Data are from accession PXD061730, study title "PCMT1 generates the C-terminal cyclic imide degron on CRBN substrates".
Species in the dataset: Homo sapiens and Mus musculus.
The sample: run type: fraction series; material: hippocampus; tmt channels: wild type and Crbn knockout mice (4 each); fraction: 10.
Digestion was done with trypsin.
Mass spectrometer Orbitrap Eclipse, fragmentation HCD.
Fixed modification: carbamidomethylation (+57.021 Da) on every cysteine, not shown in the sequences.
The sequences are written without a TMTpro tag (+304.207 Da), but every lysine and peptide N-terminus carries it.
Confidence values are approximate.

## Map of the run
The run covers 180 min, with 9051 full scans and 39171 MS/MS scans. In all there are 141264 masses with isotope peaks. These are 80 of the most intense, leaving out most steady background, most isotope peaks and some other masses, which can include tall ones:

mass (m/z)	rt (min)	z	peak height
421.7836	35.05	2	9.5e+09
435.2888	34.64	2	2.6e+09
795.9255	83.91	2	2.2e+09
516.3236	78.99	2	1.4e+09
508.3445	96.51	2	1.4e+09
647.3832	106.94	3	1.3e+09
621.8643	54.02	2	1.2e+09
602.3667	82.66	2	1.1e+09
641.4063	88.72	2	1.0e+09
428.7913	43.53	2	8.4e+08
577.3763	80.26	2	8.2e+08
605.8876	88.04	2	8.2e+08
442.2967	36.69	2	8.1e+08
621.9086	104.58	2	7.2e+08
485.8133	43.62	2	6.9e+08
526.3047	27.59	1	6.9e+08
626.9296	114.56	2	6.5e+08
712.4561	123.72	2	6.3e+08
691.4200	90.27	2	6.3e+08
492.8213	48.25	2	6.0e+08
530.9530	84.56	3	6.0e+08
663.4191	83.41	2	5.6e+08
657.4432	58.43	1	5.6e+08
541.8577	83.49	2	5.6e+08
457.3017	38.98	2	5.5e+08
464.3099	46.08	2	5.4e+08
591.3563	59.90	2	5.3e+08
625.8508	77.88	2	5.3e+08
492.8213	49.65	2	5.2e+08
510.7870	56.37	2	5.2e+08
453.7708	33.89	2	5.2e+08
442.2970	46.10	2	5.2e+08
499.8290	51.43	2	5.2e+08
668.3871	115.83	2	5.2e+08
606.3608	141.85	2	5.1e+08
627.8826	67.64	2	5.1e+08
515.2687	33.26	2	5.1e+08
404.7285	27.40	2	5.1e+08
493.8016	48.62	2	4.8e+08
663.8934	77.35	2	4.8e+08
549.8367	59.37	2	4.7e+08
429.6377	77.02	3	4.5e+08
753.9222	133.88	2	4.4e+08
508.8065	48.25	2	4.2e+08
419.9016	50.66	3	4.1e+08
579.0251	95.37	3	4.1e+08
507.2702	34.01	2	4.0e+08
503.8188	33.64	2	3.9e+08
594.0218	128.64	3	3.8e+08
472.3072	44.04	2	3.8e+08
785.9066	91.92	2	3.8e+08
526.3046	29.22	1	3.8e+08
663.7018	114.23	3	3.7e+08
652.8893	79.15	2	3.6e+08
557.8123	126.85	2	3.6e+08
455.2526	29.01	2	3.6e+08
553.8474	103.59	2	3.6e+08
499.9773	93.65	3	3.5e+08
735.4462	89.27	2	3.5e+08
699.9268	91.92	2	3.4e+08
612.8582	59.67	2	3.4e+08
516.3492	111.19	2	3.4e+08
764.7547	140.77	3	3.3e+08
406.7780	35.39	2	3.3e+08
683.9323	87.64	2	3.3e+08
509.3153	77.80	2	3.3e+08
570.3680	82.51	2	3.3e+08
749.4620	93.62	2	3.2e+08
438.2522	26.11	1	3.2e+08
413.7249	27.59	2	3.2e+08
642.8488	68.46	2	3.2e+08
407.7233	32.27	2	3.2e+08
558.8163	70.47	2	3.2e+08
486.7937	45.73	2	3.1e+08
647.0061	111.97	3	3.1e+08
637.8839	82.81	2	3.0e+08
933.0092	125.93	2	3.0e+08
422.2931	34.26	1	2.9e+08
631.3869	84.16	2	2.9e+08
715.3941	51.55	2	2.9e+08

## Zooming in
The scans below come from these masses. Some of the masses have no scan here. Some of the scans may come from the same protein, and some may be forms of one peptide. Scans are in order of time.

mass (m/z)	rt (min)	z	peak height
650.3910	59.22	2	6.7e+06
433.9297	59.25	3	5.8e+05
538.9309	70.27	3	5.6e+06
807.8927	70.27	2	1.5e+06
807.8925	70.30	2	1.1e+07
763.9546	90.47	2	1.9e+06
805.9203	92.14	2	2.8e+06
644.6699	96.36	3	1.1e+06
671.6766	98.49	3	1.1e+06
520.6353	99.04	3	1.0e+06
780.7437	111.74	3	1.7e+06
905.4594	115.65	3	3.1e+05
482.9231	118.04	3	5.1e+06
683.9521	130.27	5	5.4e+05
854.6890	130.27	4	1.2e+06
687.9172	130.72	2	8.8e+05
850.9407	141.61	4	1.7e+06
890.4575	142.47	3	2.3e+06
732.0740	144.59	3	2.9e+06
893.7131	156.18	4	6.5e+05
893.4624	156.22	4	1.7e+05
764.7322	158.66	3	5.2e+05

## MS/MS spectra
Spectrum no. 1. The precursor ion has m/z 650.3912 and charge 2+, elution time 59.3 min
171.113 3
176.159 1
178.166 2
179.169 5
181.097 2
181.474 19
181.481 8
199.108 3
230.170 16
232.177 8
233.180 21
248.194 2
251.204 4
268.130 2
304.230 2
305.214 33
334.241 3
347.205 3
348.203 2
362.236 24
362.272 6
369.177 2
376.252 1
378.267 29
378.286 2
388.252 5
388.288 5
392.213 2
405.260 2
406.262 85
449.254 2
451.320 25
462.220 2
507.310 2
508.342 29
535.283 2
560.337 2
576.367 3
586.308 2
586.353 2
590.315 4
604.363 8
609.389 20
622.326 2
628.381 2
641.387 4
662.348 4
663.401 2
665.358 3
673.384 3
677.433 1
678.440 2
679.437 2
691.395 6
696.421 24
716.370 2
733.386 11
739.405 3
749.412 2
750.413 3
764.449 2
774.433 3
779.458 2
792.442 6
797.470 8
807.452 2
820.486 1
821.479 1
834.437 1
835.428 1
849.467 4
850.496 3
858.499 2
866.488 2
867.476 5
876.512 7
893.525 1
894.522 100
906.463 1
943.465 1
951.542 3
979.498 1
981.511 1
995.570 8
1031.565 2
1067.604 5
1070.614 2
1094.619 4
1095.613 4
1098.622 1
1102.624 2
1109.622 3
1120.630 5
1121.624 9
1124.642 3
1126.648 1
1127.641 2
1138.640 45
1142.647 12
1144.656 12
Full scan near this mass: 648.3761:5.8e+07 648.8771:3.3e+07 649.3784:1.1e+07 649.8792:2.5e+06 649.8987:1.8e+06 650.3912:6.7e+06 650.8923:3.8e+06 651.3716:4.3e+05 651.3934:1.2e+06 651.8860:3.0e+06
ID: TPTSTGK (99%)
Source protein: DNA topoisomerase 2-beta (Top2b, Q64511)
Peak labels:
| m/z | ion |
|---|---|
| 171.113 | int. PT-CO |
| 181.097 | int. PT-H2O |
| 199.108 | int. PT |
| 305.214 | tag ion |
| 378.267 | a1 |
| 406.262 | b1 |
| 451.320 | y1 |
| 508.342 | y2 |
| 576.367 | a3 |
| 586.353 | b3-H2O |
| 604.363 | b3 |
| 609.389 | y3 |
| 641.387 | precursor-H2O 2+ |
| 663.401 | a4 |
| 673.384 | b4-H2O |
| 691.395 | b4 |
| 696.421 | y4 |
| 764.449 | a5 |
| 774.433 | b5-H2O |
| 779.458 | y5-H2O |
| 792.442 | b5 |
| 797.470 | y5 |
| 849.467 | b6 |
| 876.512 | y6-H2O |
| 894.522 | y6 |

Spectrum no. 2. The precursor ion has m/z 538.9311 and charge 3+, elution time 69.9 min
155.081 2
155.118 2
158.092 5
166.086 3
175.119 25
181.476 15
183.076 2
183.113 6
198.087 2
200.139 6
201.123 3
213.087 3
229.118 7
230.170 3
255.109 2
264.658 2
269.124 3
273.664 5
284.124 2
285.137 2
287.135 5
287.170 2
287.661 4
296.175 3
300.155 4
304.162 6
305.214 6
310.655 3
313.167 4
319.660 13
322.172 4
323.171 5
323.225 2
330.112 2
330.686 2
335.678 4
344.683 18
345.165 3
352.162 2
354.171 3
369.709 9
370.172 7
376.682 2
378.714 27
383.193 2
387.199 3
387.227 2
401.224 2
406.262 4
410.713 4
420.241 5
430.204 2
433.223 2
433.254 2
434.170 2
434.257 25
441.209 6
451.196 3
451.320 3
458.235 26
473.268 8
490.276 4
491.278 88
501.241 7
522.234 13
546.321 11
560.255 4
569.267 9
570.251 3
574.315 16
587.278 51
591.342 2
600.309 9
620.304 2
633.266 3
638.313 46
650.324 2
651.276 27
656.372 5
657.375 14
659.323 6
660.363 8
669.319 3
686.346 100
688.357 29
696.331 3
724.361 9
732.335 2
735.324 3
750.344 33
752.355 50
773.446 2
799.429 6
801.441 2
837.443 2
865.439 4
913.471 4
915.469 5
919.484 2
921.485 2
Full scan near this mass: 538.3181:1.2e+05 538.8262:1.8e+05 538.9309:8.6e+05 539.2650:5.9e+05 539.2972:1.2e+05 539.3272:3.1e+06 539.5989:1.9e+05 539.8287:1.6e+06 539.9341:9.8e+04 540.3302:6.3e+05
ID: EGM[+15.9949]NIVEAM[+15.9949]ER (99%)
Source protein: Peptidyl-prolyl cis-trans isomerase A (Ppia, P17742)
Peak labels:
| m/z | ion |
|---|---|
| 158.092 | y1-NH3 |
| 175.119 | y1 |
| 287.135 | y2-NH3 |
| 300.155 | int. VEA |
| 304.162 | y2 |
| 305.214 | tag ion |
| 387.199 | y3-CH4SO |
| 406.262 | a1 |
| 434.170 | y3-NH3 |
| 434.257 | b1 |
| 451.196 | y3 |
| 458.235 | y4-CH4SO |
| 473.268 | b2-H2O |
| 491.278 | b2 |
| 522.234 | y4 |
| 574.315 | b3-CH4SO |
| 587.278 | y5-CH4SO |
| 620.304 | b3-H2O |
| 633.266 | y5-H2O |
| 638.313 | b3 |
| 651.276 | y5 |
| 686.346 | y6-CH4SO |
| 688.357 | b4-CH4SO |
| 724.361 | a4 |
| 732.335 | y6-H2O |
| 735.324 | b4-NH3 |
| 750.344 | y6 |
| 752.355 | b4 |
| 799.429 | y7-CH4SO |
| 801.441 | b5-CH4SO |
| 837.443 | a5 |
| 865.439 | b5 |
| 913.471 | y8-CH4SO |

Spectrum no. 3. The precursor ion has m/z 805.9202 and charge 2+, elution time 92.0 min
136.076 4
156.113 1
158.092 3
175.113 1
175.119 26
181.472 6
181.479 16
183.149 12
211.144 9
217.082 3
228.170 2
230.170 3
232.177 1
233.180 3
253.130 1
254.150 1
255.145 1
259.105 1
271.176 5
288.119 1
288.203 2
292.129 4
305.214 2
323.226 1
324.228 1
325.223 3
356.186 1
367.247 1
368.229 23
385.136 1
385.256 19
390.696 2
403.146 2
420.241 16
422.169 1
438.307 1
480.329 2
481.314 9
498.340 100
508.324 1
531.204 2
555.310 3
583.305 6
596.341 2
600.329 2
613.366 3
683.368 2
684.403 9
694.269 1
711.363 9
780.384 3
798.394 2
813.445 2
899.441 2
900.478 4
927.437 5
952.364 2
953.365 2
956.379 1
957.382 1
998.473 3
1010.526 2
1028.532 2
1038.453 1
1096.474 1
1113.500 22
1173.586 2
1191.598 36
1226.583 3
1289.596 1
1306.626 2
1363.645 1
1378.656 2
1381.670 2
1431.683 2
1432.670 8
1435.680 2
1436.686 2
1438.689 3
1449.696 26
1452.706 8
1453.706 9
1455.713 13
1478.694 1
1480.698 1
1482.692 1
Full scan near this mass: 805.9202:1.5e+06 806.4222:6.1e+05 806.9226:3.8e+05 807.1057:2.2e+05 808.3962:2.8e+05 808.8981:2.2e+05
ID: DYQSEADLPIR (99%)
Source protein: Zinc finger protein 638 (Znf638, Q61464)
Peak labels:
| m/z | ion |
|---|---|
| 136.076 | Y immonium |
| 158.092 | y1-NH3 |
| 175.119 | y1 |
| 183.149 | int. LP-CO |
| 211.144 | int. LP |
| 217.082 | int. SE |
| 271.176 | y2-NH3 |
| 288.119 | int. SEA |
| 288.203 | y2 |
| 292.129 | int. YQ |
| 305.214 | tag ion |
| 324.228 | int. LPI |
| 367.247 | y3-H2O |
| 368.229 | y3-NH3 |
| 385.256 | y3 |
| 403.146 | int. SEAD |
| 420.241 | b1 |
| 480.329 | y4-H2O |
| 481.314 | y4-NH3 |
| 498.340 | y4 |
| 555.310 | a2 |
| 583.305 | b2 |
| 596.341 | y5-NH3 |
| 613.366 | y5 |
| 683.368 | a3 |
| 684.403 | y6 |
| 711.363 | b3 |
| 780.384 | b4-H2O |
| 798.394 | b4 |
| 813.445 | y7 |
| 899.441 | a5 |
| 900.478 | y8 |
| 927.437 | b5 |
| 998.473 | b6 |
| 1010.526 | y9-H2O |
| 1028.532 | y9 |
| 1096.474 | b7-NH3 |
| 1113.500 | b7 |
| 1173.586 | y10-H2O |
| 1191.598 | y10 |
| 1226.583 | b8 |

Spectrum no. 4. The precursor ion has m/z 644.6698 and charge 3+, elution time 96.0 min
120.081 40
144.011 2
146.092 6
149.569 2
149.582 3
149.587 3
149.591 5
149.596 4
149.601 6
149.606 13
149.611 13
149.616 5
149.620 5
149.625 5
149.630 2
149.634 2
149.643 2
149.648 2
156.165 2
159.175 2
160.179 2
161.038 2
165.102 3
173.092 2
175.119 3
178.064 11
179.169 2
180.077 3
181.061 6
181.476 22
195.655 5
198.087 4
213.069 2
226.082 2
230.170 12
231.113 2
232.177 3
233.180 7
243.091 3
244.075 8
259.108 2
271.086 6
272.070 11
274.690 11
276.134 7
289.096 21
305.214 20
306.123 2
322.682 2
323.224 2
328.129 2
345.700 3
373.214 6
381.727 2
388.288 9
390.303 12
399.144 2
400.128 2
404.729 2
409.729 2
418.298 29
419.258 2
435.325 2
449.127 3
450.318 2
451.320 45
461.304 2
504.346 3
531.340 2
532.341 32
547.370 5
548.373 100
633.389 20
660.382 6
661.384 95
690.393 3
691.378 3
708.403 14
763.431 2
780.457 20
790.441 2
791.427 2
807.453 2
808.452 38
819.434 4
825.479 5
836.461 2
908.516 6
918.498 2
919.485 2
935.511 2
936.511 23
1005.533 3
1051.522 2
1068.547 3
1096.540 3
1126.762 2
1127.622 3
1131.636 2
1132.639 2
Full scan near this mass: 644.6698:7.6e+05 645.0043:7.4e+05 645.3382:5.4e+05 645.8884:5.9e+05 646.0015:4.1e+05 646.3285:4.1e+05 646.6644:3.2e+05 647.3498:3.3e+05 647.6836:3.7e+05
ID: INEFQCQCPK (99%)
Source protein: Neurogenic locus notch homolog protein 1 (Notch1, Q01705)
Peak labels:
| m/z | ion |
|---|---|
| 120.081 | F immonium |
| 274.690 | y2 2+ |
| 276.134 | int. FQ |
| 289.096 | int. QC |
| 305.214 | tag ion |
| 390.303 | a1 |
| 418.298 | b1 |
| 449.127 | int. CQC |
| 451.320 | y1 |
| 504.346 | a2 |
| 532.341 | b2 |
| 548.373 | y2 |
| 633.389 | a3 |
| 661.384 | b3 |
| 690.393 | y3-H2O |
| 691.378 | y3-NH3 |
| 708.403 | y3 |
| 780.457 | a4 |
| 790.441 | b4-H2O |
| 791.427 | b4-NH3 |
| 808.452 | b4 |
| 819.434 | y4-NH3 |
| 836.461 | y4 |
| 908.516 | a5 |
| 918.498 | b5-H2O |
| 919.485 | b5-NH3 |
| 936.511 | b5 |
| 1068.547 | a6 |
| 1096.540 | b6 |

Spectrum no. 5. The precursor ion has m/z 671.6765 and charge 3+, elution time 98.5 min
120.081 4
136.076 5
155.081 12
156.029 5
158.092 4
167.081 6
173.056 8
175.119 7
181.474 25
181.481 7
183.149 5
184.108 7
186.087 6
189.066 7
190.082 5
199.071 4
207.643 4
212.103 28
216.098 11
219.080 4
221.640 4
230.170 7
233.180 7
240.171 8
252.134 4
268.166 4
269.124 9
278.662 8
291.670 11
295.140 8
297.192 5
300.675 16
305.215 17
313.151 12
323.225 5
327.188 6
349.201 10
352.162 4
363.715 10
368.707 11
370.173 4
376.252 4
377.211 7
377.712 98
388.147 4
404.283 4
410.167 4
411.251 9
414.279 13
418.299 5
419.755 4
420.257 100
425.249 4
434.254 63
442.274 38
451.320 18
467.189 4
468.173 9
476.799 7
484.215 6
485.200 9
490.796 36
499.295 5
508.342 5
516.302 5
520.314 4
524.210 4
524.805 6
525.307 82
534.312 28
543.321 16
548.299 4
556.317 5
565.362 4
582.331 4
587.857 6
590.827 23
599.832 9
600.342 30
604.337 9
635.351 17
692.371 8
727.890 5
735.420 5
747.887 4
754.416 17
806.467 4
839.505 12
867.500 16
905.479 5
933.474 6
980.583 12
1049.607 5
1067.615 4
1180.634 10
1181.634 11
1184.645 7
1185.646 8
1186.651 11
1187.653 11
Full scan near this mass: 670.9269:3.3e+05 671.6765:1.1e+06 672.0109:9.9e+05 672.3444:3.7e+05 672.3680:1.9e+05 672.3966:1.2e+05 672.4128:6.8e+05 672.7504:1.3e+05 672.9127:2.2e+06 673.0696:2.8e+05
ID: HTGPGILSMANAGPNTNG (99%)
Source protein: Peptidyl-prolyl cis-trans isomerase A (Ppia, P17742)
Peak labels:
| m/z | ion |
|---|---|
| 155.081 | int. GP |
| 158.092 | int. AN-CO |
| 173.056 | y2-NH3 |
| 184.108 | int. PN-CO |
| 186.087 | int. AN |
| 190.082 | y2 |
| 212.103 | int. PN |
| 216.098 | int. NT |
| 219.080 | int. SM |
| 221.640 | b1 2+ |
| 268.166 | int. PGI |
| 269.124 | int. GPN |
| 291.670 | b3-H2O 2+ |
| 295.140 | int. PNT-H2O |
| 300.675 | b3 2+ |
| 305.215 | tag ion |
| 313.151 | int. PNT |
| 349.201 | b4 2+ |
| 368.707 | b5-H2O 2+ |
| 370.173 | int. GPNT |
| 377.712 | b5 2+ |
| 388.147 | y4-NH3 |
| 414.279 | a1 |
| 425.249 | b6-H2O 2+ |
| 434.254 | b6 2+ |
| 442.274 | b1 |
| 484.215 | y5-H2O |
| 485.200 | y5-NH3 |
| 490.796 | b7 2+ |
| 525.307 | b2-H2O |
| 534.312 | b8 2+ |
| 543.321 | b2 |
| 582.331 | b3-H2O |
| 590.827 | b9-H2O 2+ |
| 599.832 | b9 2+ |
| 600.342 | b3 |
| 635.351 | b10 2+ |
| 692.371 | b11 2+ |
| 727.890 | b12 2+ |
| 747.887 | b13-NH3 2+ |
| 754.416 | b5 |
| 839.505 | a6 |
| 867.500 | b6 |
| 980.583 | b7 |
| 1049.607 | b8-H2O |
| 1067.615 | b8 |

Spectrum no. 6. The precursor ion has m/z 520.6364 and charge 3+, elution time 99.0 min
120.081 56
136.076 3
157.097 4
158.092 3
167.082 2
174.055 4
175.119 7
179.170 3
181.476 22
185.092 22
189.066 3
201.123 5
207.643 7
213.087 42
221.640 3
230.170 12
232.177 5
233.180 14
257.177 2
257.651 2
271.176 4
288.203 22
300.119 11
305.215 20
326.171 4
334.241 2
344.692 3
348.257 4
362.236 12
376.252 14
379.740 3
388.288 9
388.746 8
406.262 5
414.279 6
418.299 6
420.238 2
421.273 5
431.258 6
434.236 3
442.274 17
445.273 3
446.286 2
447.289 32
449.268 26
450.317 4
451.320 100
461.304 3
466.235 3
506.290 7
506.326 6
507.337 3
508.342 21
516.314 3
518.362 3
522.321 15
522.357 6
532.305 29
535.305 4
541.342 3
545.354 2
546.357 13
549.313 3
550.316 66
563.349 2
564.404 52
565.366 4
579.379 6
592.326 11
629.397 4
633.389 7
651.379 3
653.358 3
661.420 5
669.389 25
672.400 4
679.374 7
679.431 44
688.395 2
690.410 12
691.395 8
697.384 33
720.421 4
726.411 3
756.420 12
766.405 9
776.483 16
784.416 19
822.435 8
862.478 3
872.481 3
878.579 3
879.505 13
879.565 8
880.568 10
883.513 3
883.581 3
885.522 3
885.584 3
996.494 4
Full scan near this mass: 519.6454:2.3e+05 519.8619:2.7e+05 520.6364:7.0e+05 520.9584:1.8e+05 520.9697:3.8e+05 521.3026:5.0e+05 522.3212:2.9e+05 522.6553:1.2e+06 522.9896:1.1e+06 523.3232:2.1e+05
ID: GSTFSPDLK (99%)
Source protein: Zinc finger protein 638 (Znf638, Q61464)
Peak labels:
| m/z | ion |
|---|---|
| 120.081 | F immonium |
| 157.097 | int. SP-CO |
| 167.082 | int. SP-H2O |
| 185.092 | int. SP |
| 213.087 | int. PD |
| 300.119 | int. SPD |
| 305.215 | tag ion |
| 326.171 | int. PDL |
| 334.241 | a1 |
| 362.236 | b1 |
| 379.740 | y4-H2O 2+ |
| 388.746 | y4 2+ |
| 421.273 | a2 |
| 431.258 | b2-H2O |
| 449.268 | b2 |
| 451.320 | y1 |
| 522.321 | a3 |
| 532.305 | b3-H2O |
| 550.316 | b3 |
| 564.404 | y2 |
| 661.420 | y3-H2O |
| 669.389 | a4 |
| 679.374 | b4-H2O |
| 679.431 | y3 |
| 697.384 | b4 |
| 756.420 | a5 |
| 766.405 | b5-H2O |
| 776.483 | y4 |
| 784.416 | b5 |
| 996.494 | b7 |

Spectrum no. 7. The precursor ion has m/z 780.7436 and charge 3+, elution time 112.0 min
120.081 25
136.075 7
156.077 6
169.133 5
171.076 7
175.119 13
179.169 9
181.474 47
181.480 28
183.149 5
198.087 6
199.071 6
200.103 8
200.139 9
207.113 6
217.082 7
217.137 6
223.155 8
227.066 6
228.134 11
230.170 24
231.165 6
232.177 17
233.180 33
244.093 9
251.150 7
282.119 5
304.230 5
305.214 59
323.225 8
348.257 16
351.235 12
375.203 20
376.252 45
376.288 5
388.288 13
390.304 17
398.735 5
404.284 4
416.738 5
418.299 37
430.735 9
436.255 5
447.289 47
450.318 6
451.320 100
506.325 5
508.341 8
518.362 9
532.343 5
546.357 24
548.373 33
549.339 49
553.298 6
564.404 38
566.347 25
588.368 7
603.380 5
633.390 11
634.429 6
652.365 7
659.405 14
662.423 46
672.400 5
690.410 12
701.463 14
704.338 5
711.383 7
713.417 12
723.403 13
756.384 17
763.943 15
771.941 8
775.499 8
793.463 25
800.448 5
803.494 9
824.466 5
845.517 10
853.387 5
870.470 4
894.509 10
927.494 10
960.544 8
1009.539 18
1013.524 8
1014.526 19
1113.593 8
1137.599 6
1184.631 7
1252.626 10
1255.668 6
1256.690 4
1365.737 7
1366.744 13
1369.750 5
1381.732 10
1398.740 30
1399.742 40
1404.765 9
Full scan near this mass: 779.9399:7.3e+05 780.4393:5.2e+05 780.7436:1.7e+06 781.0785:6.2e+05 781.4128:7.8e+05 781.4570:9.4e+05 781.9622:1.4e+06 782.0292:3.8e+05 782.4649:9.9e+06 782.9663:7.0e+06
ID: IMIMTDQDQDGSHIK (99%)
Source protein: DNA topoisomerase 2-beta (Top2b, Q64511) (or a close relative)
Peak labels:
| m/z | ion |
|---|---|
| 282.119 | int. GSH |
| 305.214 | tag ion |
| 351.235 | y3 2+ |
| 390.304 | a1 |
| 418.299 | b1 |
| 451.320 | y1 |
| 549.339 | b2 |
| 564.404 | y2 |
| 634.429 | a3 |
| 662.423 | b3 |
| 701.463 | y3 |
| 793.463 | b4 |
| 845.517 | y5 |
| 894.509 | b5 |
| 960.544 | y6 |
| 1009.539 | b6 |
| 1137.599 | b7 |
| 1252.626 | b8 |

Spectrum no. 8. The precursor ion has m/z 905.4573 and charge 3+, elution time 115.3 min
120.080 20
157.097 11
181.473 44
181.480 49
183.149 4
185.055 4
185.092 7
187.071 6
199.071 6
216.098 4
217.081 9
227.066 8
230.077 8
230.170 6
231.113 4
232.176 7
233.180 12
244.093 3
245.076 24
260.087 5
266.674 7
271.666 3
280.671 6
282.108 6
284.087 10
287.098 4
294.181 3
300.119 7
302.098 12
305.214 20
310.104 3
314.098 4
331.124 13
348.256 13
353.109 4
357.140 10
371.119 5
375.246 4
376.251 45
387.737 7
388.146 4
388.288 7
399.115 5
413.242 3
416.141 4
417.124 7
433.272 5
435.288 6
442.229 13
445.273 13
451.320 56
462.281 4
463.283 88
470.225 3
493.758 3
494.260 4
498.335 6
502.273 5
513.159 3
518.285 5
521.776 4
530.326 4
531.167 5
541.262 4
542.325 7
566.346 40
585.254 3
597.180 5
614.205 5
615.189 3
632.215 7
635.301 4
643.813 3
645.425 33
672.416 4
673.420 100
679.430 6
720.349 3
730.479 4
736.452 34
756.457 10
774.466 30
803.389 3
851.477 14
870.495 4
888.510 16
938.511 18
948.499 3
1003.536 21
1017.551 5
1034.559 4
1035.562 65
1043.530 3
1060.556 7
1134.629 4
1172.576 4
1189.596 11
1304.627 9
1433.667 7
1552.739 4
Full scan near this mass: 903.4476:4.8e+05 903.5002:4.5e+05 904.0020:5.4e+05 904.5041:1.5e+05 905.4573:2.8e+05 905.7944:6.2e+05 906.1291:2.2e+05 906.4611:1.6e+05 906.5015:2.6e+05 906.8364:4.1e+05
ID: ASPITNDGEDEFVPSDGLDK (99%)
Source protein: DNA topoisomerase 2-beta (Top2b, Q64511)
Peak labels:
| m/z | ion |
|---|---|
| 120.080 | F immonium |
| 157.097 | int. SP-CO |
| 185.092 | int. SP |
| 187.071 | int. GE |
| 216.098 | int. TN |
| 217.081 | int. ED-CO |
| 227.066 | int. ED-H2O |
| 230.077 | int. ND |
| 245.076 | int. ED |
| 260.087 | int. SDG |
| 282.108 | int. PSD-H2O |
| 284.087 | int. DGE-H2O |
| 287.098 | int. NDG |
| 300.119 | int. PSD |
| 302.098 | int. DGE |
| 305.214 | tag ion |
| 331.124 | int. TND |
| 348.256 | a1 |
| 357.140 | int. PSDG |
| 376.251 | b1 |
| 388.146 | int. TNDG |
| 416.141 | int. NDGE |
| 417.124 | int. DGED |
| 435.288 | a2 |
| 445.273 | b2-H2O |
| 451.320 | y1 |
| 463.283 | b2 |
| 470.225 | int. PSDGL |
| 518.285 | y7 2+ |
| 541.262 | int. PITND |
| 542.325 | b3-H2O |
| 566.346 | y2 |
| 585.254 | int. PSDGLD |
| 645.425 | a4 |
| 673.420 | b4 |
| 679.430 | y3 |
| 736.452 | y4 |
| 756.457 | b5-H2O |
| 774.466 | b5 |
| 851.477 | y5 |
| 870.495 | b6-H2O |
| 888.510 | b6 |
| 938.511 | y6 |
| 1003.536 | b7 |
| 1017.551 | y7-H2O |
| 1035.562 | y7 |
| 1043.530 | b8-NH3 |
| 1060.556 | b8 |
| 1134.629 | y8 |
| 1172.576 | b9-NH3 |
| 1189.596 | b9 |
| 1304.627 | b10 |
| 1433.667 | b11 |

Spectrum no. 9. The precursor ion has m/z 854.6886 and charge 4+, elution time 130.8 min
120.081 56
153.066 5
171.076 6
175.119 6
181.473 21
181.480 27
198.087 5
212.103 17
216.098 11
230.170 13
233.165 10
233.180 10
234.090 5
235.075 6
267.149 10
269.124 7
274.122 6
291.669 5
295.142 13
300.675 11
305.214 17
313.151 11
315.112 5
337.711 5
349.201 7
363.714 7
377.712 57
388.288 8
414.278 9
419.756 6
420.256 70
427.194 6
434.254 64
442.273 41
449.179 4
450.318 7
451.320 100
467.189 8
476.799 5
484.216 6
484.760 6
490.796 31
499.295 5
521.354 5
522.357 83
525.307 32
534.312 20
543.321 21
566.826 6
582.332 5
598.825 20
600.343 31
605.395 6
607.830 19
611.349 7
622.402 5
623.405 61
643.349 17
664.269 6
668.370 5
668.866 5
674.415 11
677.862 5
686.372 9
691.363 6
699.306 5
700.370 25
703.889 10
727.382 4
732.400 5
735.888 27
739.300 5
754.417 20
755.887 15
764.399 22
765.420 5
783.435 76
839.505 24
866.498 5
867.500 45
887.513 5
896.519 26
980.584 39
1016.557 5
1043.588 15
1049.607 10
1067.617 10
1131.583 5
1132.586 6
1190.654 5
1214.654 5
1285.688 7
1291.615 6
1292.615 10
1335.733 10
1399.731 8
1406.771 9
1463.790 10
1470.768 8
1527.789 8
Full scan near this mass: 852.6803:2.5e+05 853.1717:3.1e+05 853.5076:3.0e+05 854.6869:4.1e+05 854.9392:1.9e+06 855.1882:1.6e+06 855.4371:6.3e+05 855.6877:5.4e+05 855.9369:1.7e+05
Compared with scan 5, the neutral mass is about 1402.72 Da heavier. Recurring here: that scan's b5, b5 2+, b6, b6 2+, b7, b7 2+, b8 and b8 2+.
ID: HTGPGILSM[+15.9949]ANAGPNTNGSQFFICTAK (99%)
Source protein: Peptidyl-prolyl cis-trans isomerase A (Ppia, P17742)
Peak labels:
| m/z | ion |
|---|---|
| 120.081 | F immonium |
| 198.087 | int. NT-H2O |
| 212.103 | int. PN |
| 216.098 | int. NT |
| 235.075 | int. SM[+15.9949] |
| 267.149 | int. FF-CO |
| 269.124 | int. GPN |
| 274.122 | int. IC |
| 291.669 | b3-H2O 2+ |
| 295.142 | int. FF |
| 300.675 | b3 2+ |
| 305.214 | tag ion |
| 313.151 | int. PNT |
| 349.201 | b4 2+ |
| 377.712 | b5 2+ |
| 414.278 | a1 |
| 427.194 | int. PNTN |
| 434.254 | b6 2+ |
| 442.273 | b1 |
| 451.320 | y1 |
| 484.216 | int. PNTNG |
| 490.796 | b7 2+ |
| 522.357 | y2 |
| 525.307 | b2-H2O |
| 534.312 | b8 2+ |
| 543.321 | b2 |
| 582.332 | b3-H2O |
| 598.825 | b9-H2O 2+ |
| 600.343 | b3 |
| 605.395 | y3-H2O |
| 607.830 | b9 2+ |
| 623.405 | y3 |
| 643.349 | b10 2+ |
| 691.363 | b11-H2O 2+ |
| 700.370 | b11 2+ |
| 727.382 | b12-NH3 2+ |
| 735.888 | b12 2+ |
| 754.417 | b5 |
| 755.887 | b13-NH3 2+ |
| 764.399 | b13 2+ |
| 765.420 | y4-H2O |
| 783.435 | y4 |
| 839.505 | a6 |
| 867.500 | b6 |
| 896.519 | y5 |
| 980.584 | b7 |
| 1043.588 | y6 |
| 1049.607 | b8-H2O |
| 1067.617 | b8 |
| 1190.654 | y7 |
| 1214.654 | b9 |
| 1285.688 | b10 |
| 1335.733 | b11-CH4SO |
| 1399.731 | b11 |
| 1406.771 | b12-CH4SO |
| 1463.790 | b13-CH4SO |
| 1470.768 | b12 |
| 1527.789 | b13 |

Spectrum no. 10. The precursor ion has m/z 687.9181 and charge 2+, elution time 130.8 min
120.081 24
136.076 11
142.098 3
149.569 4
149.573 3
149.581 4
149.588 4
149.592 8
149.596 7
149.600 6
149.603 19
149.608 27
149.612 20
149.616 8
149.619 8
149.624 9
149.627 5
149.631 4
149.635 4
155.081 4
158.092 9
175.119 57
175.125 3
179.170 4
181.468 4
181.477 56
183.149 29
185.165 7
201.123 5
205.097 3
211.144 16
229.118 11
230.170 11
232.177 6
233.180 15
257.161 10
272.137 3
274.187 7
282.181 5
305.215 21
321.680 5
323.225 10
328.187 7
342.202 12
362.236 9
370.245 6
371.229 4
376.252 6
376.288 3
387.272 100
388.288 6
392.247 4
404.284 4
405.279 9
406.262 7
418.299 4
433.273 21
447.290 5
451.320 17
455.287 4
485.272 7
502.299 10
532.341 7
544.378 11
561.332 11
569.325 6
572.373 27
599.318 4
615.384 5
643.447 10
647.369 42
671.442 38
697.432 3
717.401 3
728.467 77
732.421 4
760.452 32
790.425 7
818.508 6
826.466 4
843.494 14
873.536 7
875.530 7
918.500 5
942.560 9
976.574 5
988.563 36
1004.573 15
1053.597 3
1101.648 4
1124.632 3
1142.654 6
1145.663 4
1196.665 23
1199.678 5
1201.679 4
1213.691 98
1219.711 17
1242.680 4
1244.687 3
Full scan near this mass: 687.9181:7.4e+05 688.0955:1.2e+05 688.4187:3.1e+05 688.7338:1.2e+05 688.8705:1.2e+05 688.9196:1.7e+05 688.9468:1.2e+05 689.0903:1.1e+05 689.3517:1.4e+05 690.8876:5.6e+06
ID: QVDLIDLVR (99%)
Source protein: General transcription factor 3C polypeptide 4 (Gtf3c4, Q8BMQ2)
Peak labels:
| m/z | ion |
|---|---|
| 158.092 | y1-NH3 |
| 175.119 | y1 |
| 257.161 | y2-NH3 |
| 274.187 | y2 |
| 305.215 | tag ion |
| 328.187 | int. VDL |
| 342.202 | int. DLI |
| 370.245 | y3-NH3 |
| 387.272 | y3 |
| 405.279 | a1 |
| 433.273 | b1 |
| 455.287 | int. LIDL |
| 485.272 | y4-NH3 |
| 502.299 | y4 |
| 532.341 | b2 |
| 615.384 | y5 |
| 647.369 | b3 |
| 728.467 | y6 |
| 760.452 | b4 |
| 826.466 | y7-NH3 |
| 843.494 | y7 |
| 873.536 | b5 |
| 942.560 | y8 |
| 988.563 | b6 |
| 1101.648 | b7 |

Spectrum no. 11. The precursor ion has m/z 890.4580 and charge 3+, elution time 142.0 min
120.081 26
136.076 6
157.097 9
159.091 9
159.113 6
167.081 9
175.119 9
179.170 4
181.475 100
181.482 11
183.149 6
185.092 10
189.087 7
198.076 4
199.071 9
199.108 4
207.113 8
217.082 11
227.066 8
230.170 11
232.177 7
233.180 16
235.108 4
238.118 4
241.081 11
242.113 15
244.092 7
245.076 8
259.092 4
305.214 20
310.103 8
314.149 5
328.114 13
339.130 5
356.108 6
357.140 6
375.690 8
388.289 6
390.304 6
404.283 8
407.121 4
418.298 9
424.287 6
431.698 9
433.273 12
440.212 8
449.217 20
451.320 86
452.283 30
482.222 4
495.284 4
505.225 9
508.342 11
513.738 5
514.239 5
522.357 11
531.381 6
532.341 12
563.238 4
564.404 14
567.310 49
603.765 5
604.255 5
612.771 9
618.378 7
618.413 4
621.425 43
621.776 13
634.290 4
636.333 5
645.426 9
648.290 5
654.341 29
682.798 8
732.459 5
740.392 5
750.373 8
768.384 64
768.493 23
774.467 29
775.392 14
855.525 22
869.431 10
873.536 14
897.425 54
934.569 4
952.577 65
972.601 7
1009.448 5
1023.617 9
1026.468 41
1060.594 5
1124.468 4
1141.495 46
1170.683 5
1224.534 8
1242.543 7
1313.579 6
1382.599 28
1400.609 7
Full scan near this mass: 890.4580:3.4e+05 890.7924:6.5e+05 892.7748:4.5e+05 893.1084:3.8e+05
ID: FDSNEEDTASVFAPSFGLK (99%)
Source protein: DNA topoisomerase 2-beta (Top2b, Q64511)
Peak labels:
| m/z | ion |
|---|---|
| 120.081 | F immonium |
| 157.097 | int. PS-CO |
| 167.081 | int. PS-H2O |
| 185.092 | int. PS |
| 189.087 | int. DT-CO |
| 199.071 | int. DT-H2O |
| 207.113 | int. SF-CO |
| 217.082 | int. DT |
| 227.066 | int. ED-H2O |
| 235.108 | int. SF |
| 241.081 | int. EE-H2O |
| 244.092 | int. NE |
| 245.076 | int. ED |
| 259.092 | int. EE |
| 305.214 | tag ion |
| 424.287 | a1 |
| 451.320 | y1 |
| 452.283 | b1 |
| 564.404 | y2 |
| 567.310 | b2 |
| 621.425 | y3 |
| 636.333 | b3-H2O |
| 654.341 | b3 |
| 740.392 | a4 |
| 750.373 | b4-H2O |
| 768.384 | b4 |
| 768.493 | y4 |
| 855.525 | y5 |
| 869.431 | a5 |
| 897.425 | b5 |
| 934.569 | y6-H2O |
| 952.577 | y6 |
| 1009.448 | b6-NH3 |
| 1023.617 | y7 |
| 1026.468 | b6 |
| 1124.468 | b7-NH3 |
| 1141.495 | b7 |
| 1170.683 | y8 |
| 1224.534 | b8-H2O |
| 1242.543 | b8 |
| 1313.579 | b9 |
| 1382.599 | b10-H2O |
| 1400.609 | b10 |

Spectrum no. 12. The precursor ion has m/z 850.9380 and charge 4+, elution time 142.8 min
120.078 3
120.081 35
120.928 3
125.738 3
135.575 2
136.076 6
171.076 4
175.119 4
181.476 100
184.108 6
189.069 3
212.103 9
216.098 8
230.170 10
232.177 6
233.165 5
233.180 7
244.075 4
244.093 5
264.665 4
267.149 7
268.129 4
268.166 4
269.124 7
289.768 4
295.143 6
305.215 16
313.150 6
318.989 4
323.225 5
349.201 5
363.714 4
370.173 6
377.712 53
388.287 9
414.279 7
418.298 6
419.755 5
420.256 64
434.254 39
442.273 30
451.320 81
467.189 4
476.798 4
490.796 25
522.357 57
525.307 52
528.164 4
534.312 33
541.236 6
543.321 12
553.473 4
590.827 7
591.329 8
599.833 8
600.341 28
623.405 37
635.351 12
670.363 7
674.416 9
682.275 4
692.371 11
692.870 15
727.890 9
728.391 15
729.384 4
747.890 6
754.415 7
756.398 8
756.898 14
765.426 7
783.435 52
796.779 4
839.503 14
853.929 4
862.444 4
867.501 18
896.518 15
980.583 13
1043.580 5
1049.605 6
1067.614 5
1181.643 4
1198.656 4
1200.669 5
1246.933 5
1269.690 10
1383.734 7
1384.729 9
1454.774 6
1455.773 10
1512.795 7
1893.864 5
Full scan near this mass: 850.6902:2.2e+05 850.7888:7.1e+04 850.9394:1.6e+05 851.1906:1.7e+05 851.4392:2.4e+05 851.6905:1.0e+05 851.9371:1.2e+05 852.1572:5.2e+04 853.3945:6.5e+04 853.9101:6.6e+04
ID: HTGPGILSMANAGPN[+0.9840]TNGSQFFICTAK (35%); or HTGPGILSMAN[+0.9840]AGPNTNGSQFFICTAK (30%); or HTGPGILSMANAGPNTN[+0.9840]GSQFFICTAK (25%)
The site of the modification is ambiguous.
Source protein: Peptidyl-prolyl cis-trans isomerase A (Ppia, P17742)
Peak labels for the leading candidate:
| m/z | ion |
|---|---|
| 120.081 | F immonium |
| 212.103 | int. GPG |
| 216.098 | int. TN |
| 267.149 | int. FF-CO |
| 268.166 | int. PGI |
| 295.143 | int. FF |
| 305.215 | tag ion |
| 313.150 | int. TGPG |
| 349.201 | b4 2+ |
| 377.712 | b5 2+ |
| 414.279 | a1 |
| 434.254 | b6 2+ |
| 442.273 | b1 |
| 451.320 | y1 |
| 490.796 | b7 2+ |
| 522.357 | y2 |
| 525.307 | b2-H2O |
| 534.312 | b8 2+ |
| 543.321 | b2 |
| 590.827 | b9-H2O 2+ |
| 591.329 | b9-H2O 2+ iso1 |
| 599.833 | b9 2+ |
| 600.341 | b3 |
| 623.405 | y3 |
| 635.351 | b10 2+ |
| 692.371 | b11 2+ |
| 692.870 | b11 2+ iso1 |
| 727.890 | b12 2+ |
| 728.391 | b12 2+ iso1 |
| 747.890 | b13-NH3 2+ |
| 754.415 | b5 |
| 756.398 | b13 2+ |
| 756.898 | b13 2+ iso1 |
| 765.426 | y4-H2O |
| 783.435 | y4 |
| 839.503 | a6 |
| 853.929 | b15-NH3 2+ |
| 862.444 | b15 2+ |
| 867.501 | b6 |
| 896.518 | y5 |
| 980.583 | b7 |
| 1043.580 | y6 |
| 1049.605 | b8-H2O |
| 1067.614 | b8 |
| 1198.656 | b9 |
| 1269.690 | b10 |
| 1383.734 | b11 |
| 1384.729 | b11 iso1 |
| 1454.774 | b12 |
| 1455.773 | b12 iso1 |

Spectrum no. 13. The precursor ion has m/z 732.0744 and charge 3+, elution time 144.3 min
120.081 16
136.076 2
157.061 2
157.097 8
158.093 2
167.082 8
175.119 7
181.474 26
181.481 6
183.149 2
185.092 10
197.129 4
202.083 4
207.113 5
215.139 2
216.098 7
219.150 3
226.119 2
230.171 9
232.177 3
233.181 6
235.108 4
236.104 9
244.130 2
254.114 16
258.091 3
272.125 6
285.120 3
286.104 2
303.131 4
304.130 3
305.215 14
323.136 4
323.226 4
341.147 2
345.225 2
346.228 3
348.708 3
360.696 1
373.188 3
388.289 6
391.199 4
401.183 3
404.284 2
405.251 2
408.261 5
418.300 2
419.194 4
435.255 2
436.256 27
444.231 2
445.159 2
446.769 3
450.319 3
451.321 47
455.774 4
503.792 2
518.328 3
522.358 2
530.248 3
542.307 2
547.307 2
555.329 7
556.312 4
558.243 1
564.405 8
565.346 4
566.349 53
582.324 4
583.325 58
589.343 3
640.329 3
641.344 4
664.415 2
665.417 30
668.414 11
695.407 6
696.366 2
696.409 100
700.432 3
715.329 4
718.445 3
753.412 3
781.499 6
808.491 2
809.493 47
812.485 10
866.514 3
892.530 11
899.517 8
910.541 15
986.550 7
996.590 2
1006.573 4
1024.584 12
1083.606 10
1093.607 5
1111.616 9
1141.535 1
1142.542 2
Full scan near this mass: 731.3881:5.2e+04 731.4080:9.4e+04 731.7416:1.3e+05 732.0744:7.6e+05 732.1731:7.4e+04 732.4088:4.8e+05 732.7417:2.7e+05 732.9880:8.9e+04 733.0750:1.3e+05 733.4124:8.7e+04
ID: MFLITNSPSSFVDK (99%)
Source protein: 5'-nucleotidase domain-containing protein 3 (Nt5dc3, Q3UHB1)
Peak labels:
| m/z | ion |
|---|---|
| 120.081 | F immonium |
| 157.097 | int. SP-CO |
| 167.082 | int. SP-H2O |
| 185.092 | int. SP |
| 197.129 | int. IT-H2O |
| 202.083 | int. NS |
| 207.113 | int. SF-CO |
| 215.139 | int. IT |
| 216.098 | int. TN |
| 235.108 | int. SF |
| 254.114 | int. SPS-H2O |
| 272.125 | int. SPS |
| 285.120 | int. TNS-H2O |
| 303.131 | int. TNS |
| 305.215 | tag ion |
| 408.261 | a1 |
| 419.194 | int. PSSF |
| 436.256 | b1 |
| 451.321 | y1 |
| 542.307 | y7 2+ |
| 555.329 | a2 |
| 566.349 | y2 |
| 583.325 | b2 |
| 665.417 | y3 |
| 668.414 | a3 |
| 696.409 | b3 |
| 781.499 | a4 |
| 809.493 | b4 |
| 812.485 | y4 |
| 892.530 | b5-H2O |
| 899.517 | y5 |
| 910.541 | b5 |
| 986.550 | y6 |
| 996.590 | a6 |
| 1006.573 | b6-H2O |
| 1024.584 | b6 |
| 1083.606 | y7 |
| 1093.607 | b7-H2O |
| 1111.616 | b7 |

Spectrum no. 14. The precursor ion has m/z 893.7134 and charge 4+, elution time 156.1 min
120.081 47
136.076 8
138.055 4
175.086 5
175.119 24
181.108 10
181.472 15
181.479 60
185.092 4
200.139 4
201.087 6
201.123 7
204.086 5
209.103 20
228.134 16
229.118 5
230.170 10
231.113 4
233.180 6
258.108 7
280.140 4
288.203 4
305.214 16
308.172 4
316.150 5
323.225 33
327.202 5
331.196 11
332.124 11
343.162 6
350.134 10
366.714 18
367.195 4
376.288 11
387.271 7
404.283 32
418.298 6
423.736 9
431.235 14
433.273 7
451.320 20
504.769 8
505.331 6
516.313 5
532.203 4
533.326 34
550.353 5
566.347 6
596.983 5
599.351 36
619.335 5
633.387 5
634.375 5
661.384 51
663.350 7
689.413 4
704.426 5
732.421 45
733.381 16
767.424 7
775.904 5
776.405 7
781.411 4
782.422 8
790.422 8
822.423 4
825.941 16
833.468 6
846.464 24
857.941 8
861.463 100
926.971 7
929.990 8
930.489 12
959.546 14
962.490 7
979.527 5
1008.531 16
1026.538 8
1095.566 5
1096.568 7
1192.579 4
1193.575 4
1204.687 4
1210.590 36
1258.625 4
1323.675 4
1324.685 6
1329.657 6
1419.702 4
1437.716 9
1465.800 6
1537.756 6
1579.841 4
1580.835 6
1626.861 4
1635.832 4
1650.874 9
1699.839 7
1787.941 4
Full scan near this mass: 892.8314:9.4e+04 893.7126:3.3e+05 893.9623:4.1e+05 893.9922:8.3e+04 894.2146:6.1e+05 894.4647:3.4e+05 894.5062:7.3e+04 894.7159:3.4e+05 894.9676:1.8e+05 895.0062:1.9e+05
ID: QGENLILGFSIGGGIDQDPSQNPFSEDK selected as M+1 (90%)
Source protein: Tax1-binding protein 3 (Tax1bp3, Q9DBG9)
Peak labels:
| m/z | ion |
|---|---|
| 120.081 | F immonium |
| 305.214 | tag ion |
| 433.273 | b1 |
| 451.320 | y1 |
| 504.769 | y6-H2O 2+ |
| 566.347 | y2 |
| 619.335 | b3 |
| 733.381 | b4 |
| 782.422 | y4 |
| 846.464 | b5 |
| 959.546 | b6 |
| 1008.531 | y6-H2O |
| 1026.538 | y6 |

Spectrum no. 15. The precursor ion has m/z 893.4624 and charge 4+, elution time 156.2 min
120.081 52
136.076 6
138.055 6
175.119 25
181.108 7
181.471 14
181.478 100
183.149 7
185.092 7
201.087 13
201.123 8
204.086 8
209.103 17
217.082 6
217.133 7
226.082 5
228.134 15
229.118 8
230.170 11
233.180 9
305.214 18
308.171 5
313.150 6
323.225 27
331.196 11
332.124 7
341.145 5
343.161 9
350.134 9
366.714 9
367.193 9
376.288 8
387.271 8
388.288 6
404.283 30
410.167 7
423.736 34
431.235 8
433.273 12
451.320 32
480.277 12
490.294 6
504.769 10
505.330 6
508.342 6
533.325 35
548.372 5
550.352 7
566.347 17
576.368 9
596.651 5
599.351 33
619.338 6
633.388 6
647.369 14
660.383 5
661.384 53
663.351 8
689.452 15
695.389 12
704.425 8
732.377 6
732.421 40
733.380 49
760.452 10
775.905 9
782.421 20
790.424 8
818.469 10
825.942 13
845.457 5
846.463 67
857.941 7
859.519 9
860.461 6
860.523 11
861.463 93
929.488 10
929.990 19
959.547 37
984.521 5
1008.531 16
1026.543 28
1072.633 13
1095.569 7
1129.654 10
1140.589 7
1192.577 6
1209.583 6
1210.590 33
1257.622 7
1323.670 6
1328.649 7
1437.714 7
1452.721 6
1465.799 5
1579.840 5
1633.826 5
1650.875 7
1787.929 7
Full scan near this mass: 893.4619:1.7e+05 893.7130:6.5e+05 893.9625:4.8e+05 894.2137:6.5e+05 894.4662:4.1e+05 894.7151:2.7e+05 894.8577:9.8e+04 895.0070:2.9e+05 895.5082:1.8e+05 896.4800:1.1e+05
ID: QGENLILGFSIGGGIDQDPSQNPFSEDK (99%)
Source protein: Tax1-binding protein 3 (Tax1bp3, Q9DBG9)
Peak labels:
| m/z | ion |
|---|---|
| 120.081 | F immonium |
| 228.134 | int. IGG |
| 305.214 | tag ion |
| 313.150 | int. PSQ |
| 341.145 | int. QDP |
| 343.161 | int. GGID |
| 433.273 | b1 |
| 451.320 | y1 |
| 490.294 | b2 |
| 504.769 | y6-H2O 2+ |
| 566.347 | y2 |
| 619.338 | b3 |
| 695.389 | y3 |
| 733.380 | b4 |
| 782.421 | y4 |
| 818.469 | a5 |
| 846.463 | b5 |
| 929.488 | y5 |
| 959.547 | b6 |
| 1008.531 | y6-H2O |
| 1026.543 | y6 |
| 1072.633 | b7 |
| 1129.654 | b8 |
| 1140.589 | y7 |
| 1452.721 | y10 |

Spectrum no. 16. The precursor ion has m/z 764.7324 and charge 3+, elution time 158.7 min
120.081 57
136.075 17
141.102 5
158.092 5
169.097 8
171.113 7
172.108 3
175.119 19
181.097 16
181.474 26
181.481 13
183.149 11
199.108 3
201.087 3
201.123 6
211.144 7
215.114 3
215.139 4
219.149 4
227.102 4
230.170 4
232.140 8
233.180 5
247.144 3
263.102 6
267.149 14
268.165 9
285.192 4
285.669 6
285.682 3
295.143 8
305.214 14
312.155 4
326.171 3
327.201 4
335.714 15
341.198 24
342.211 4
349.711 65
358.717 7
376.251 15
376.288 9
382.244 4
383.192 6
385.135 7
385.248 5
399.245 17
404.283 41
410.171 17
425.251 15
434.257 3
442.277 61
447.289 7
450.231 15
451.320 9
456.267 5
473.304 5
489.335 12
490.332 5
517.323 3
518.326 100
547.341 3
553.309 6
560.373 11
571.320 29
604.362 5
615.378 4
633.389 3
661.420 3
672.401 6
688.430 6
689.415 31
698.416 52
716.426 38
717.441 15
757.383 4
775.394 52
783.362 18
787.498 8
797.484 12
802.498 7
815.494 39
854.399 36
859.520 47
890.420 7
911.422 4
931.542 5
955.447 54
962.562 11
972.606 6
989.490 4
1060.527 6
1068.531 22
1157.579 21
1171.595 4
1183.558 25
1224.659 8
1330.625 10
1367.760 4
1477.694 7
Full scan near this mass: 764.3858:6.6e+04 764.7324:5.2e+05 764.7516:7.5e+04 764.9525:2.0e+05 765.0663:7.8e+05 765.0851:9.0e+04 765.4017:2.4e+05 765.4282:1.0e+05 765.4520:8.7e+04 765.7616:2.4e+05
ID: VNPTVFFDITAD[-18.0106]DEPLGR (45%); or VNPTVFFDITADD[-18.0106]EPLGR (45%)
The site of the modification is ambiguous.
Source protein: Peptidyl-prolyl cis-trans isomerase A (Ppia, P17742)
Peak labels for the leading candidate:
| m/z | ion |
|---|---|
| 120.081 | F immonium |
| 158.092 | y1-NH3 |
| 171.113 | int. LG |
| 175.119 | y1 |
| 181.097 | int. PT-H2O |
| 183.149 | int. PL-CO |
| 199.108 | int. PT |
| 201.123 | int. TV |
| 211.144 | int. PL |
| 215.114 | y2-NH3 |
| 215.139 | int. IT |
| 219.149 | int. VF-CO |
| 227.102 | int. EP |
| 232.140 | y2 |
| 247.144 | int. VF |
| 263.102 | int. FD |
| 267.149 | int. FF-CO |
| 268.165 | int. PLG |
| 295.143 | int. FF |
| 305.214 | tag ion |
| 376.288 | a1 |
| 383.192 | int. ITAD[-18.0106] |
| 385.135 | int. TAD[-18.0106]D |
| 404.283 | b1 |
| 410.171 | int. FFD |
| 425.251 | y4-NH3 |
| 442.277 | y4 |
| 490.332 | a2 |
| 518.326 | b2 |
| 553.309 | y5-H2O |
| 571.320 | y5 |
| 615.378 | b3 |
| 688.430 | a4 |
| 698.416 | b4-H2O |
| 716.426 | b4 |
| 783.362 | y7 |
| 787.498 | a5 |
| 797.484 | b5-H2O |
| 815.494 | b5 |
| 854.399 | y8 |
| 955.447 | y9 |
| 962.562 | b6 |
| 1068.531 | y10 |
| 1183.558 | y11 |
| 1224.659 | b8 |
| 1330.625 | y12 |
| 1477.694 | y13 |

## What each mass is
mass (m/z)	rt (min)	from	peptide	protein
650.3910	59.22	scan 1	TPTSTGK	Top2b
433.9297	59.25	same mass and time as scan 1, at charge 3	TPTSTGK	Top2b
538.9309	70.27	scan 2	EGM[+15.9949]NIVEAM[+15.9949]ER	Ppia
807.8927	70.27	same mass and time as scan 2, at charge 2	EGM[+15.9949]NIVEAM[+15.9949]ER	Ppia
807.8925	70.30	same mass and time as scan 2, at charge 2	EGM[+15.9949]NIVEAM[+15.9949]ER	Ppia
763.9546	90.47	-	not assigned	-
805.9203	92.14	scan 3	DYQSEADLPIR	Znf638
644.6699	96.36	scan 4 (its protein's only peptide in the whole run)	INEFQCQCPK	Notch1 (rests on one peptide)
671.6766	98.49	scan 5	HTGPGILSMANAGPNTNG	Ppia
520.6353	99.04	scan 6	GSTFSPDLK	Znf638
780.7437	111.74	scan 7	IMIMTDQDQDGSHIK	Top2b (or a close relative)
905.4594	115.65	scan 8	ASPITNDGEDEFVPSDGLDK	Top2b
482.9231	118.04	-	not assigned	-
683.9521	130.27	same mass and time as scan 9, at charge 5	HTGPGILSM[+15.9949]ANAGPNTNGSQFFICTAK	Ppia
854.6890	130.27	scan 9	HTGPGILSM[+15.9949]ANAGPNTNGSQFFICTAK	Ppia
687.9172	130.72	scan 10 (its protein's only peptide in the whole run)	QVDLIDLVR	Gtf3c4 (rests on one peptide)
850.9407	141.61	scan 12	HTGPGILSMANAGPN[+0.9840]TNGSQFFICTAK (site uncertain)	Ppia
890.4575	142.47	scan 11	FDSNEEDTASVFAPSFGLK	Top2b
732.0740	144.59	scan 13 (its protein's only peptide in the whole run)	MFLITNSPSSFVDK	Nt5dc3 (rests on one peptide)
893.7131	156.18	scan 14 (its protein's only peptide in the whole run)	QGENLILGFSIGGGIDQDPSQNPFSEDK selected as M+1	Tax1bp3 (rests on one peptide)
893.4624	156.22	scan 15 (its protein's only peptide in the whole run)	QGENLILGFSIGGGIDQDPSQNPFSEDK	Tax1bp3 (rests on one peptide)
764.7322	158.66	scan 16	VNPTVFFDITAD[-18.0106]DEPLGR (site uncertain)	Ppia

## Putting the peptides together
- Scans 1, 7, 8 and 11: 4 peptides of DNA topoisomerase 2-beta (Top2b, Q64511). These scans cover residues 545-559, 1305-1311, 1386-1405 and 1451-1469 of its 1612 residues. 1 of the peptides could also come from a close relative.
- Scans 2, 5, 9, 12 and 16: 4 peptides of Peptidyl-prolyl cis-trans isomerase A (Ppia, P17742). These scans cover residues 2-19, 92-118 and 134-144 of its 164 residues.
- Scans 3 and 6: 2 peptides of Zinc finger protein 638 (Znf638, Q61464). These scans cover residues 370-380 and 1095-1103 of its 1960 residues.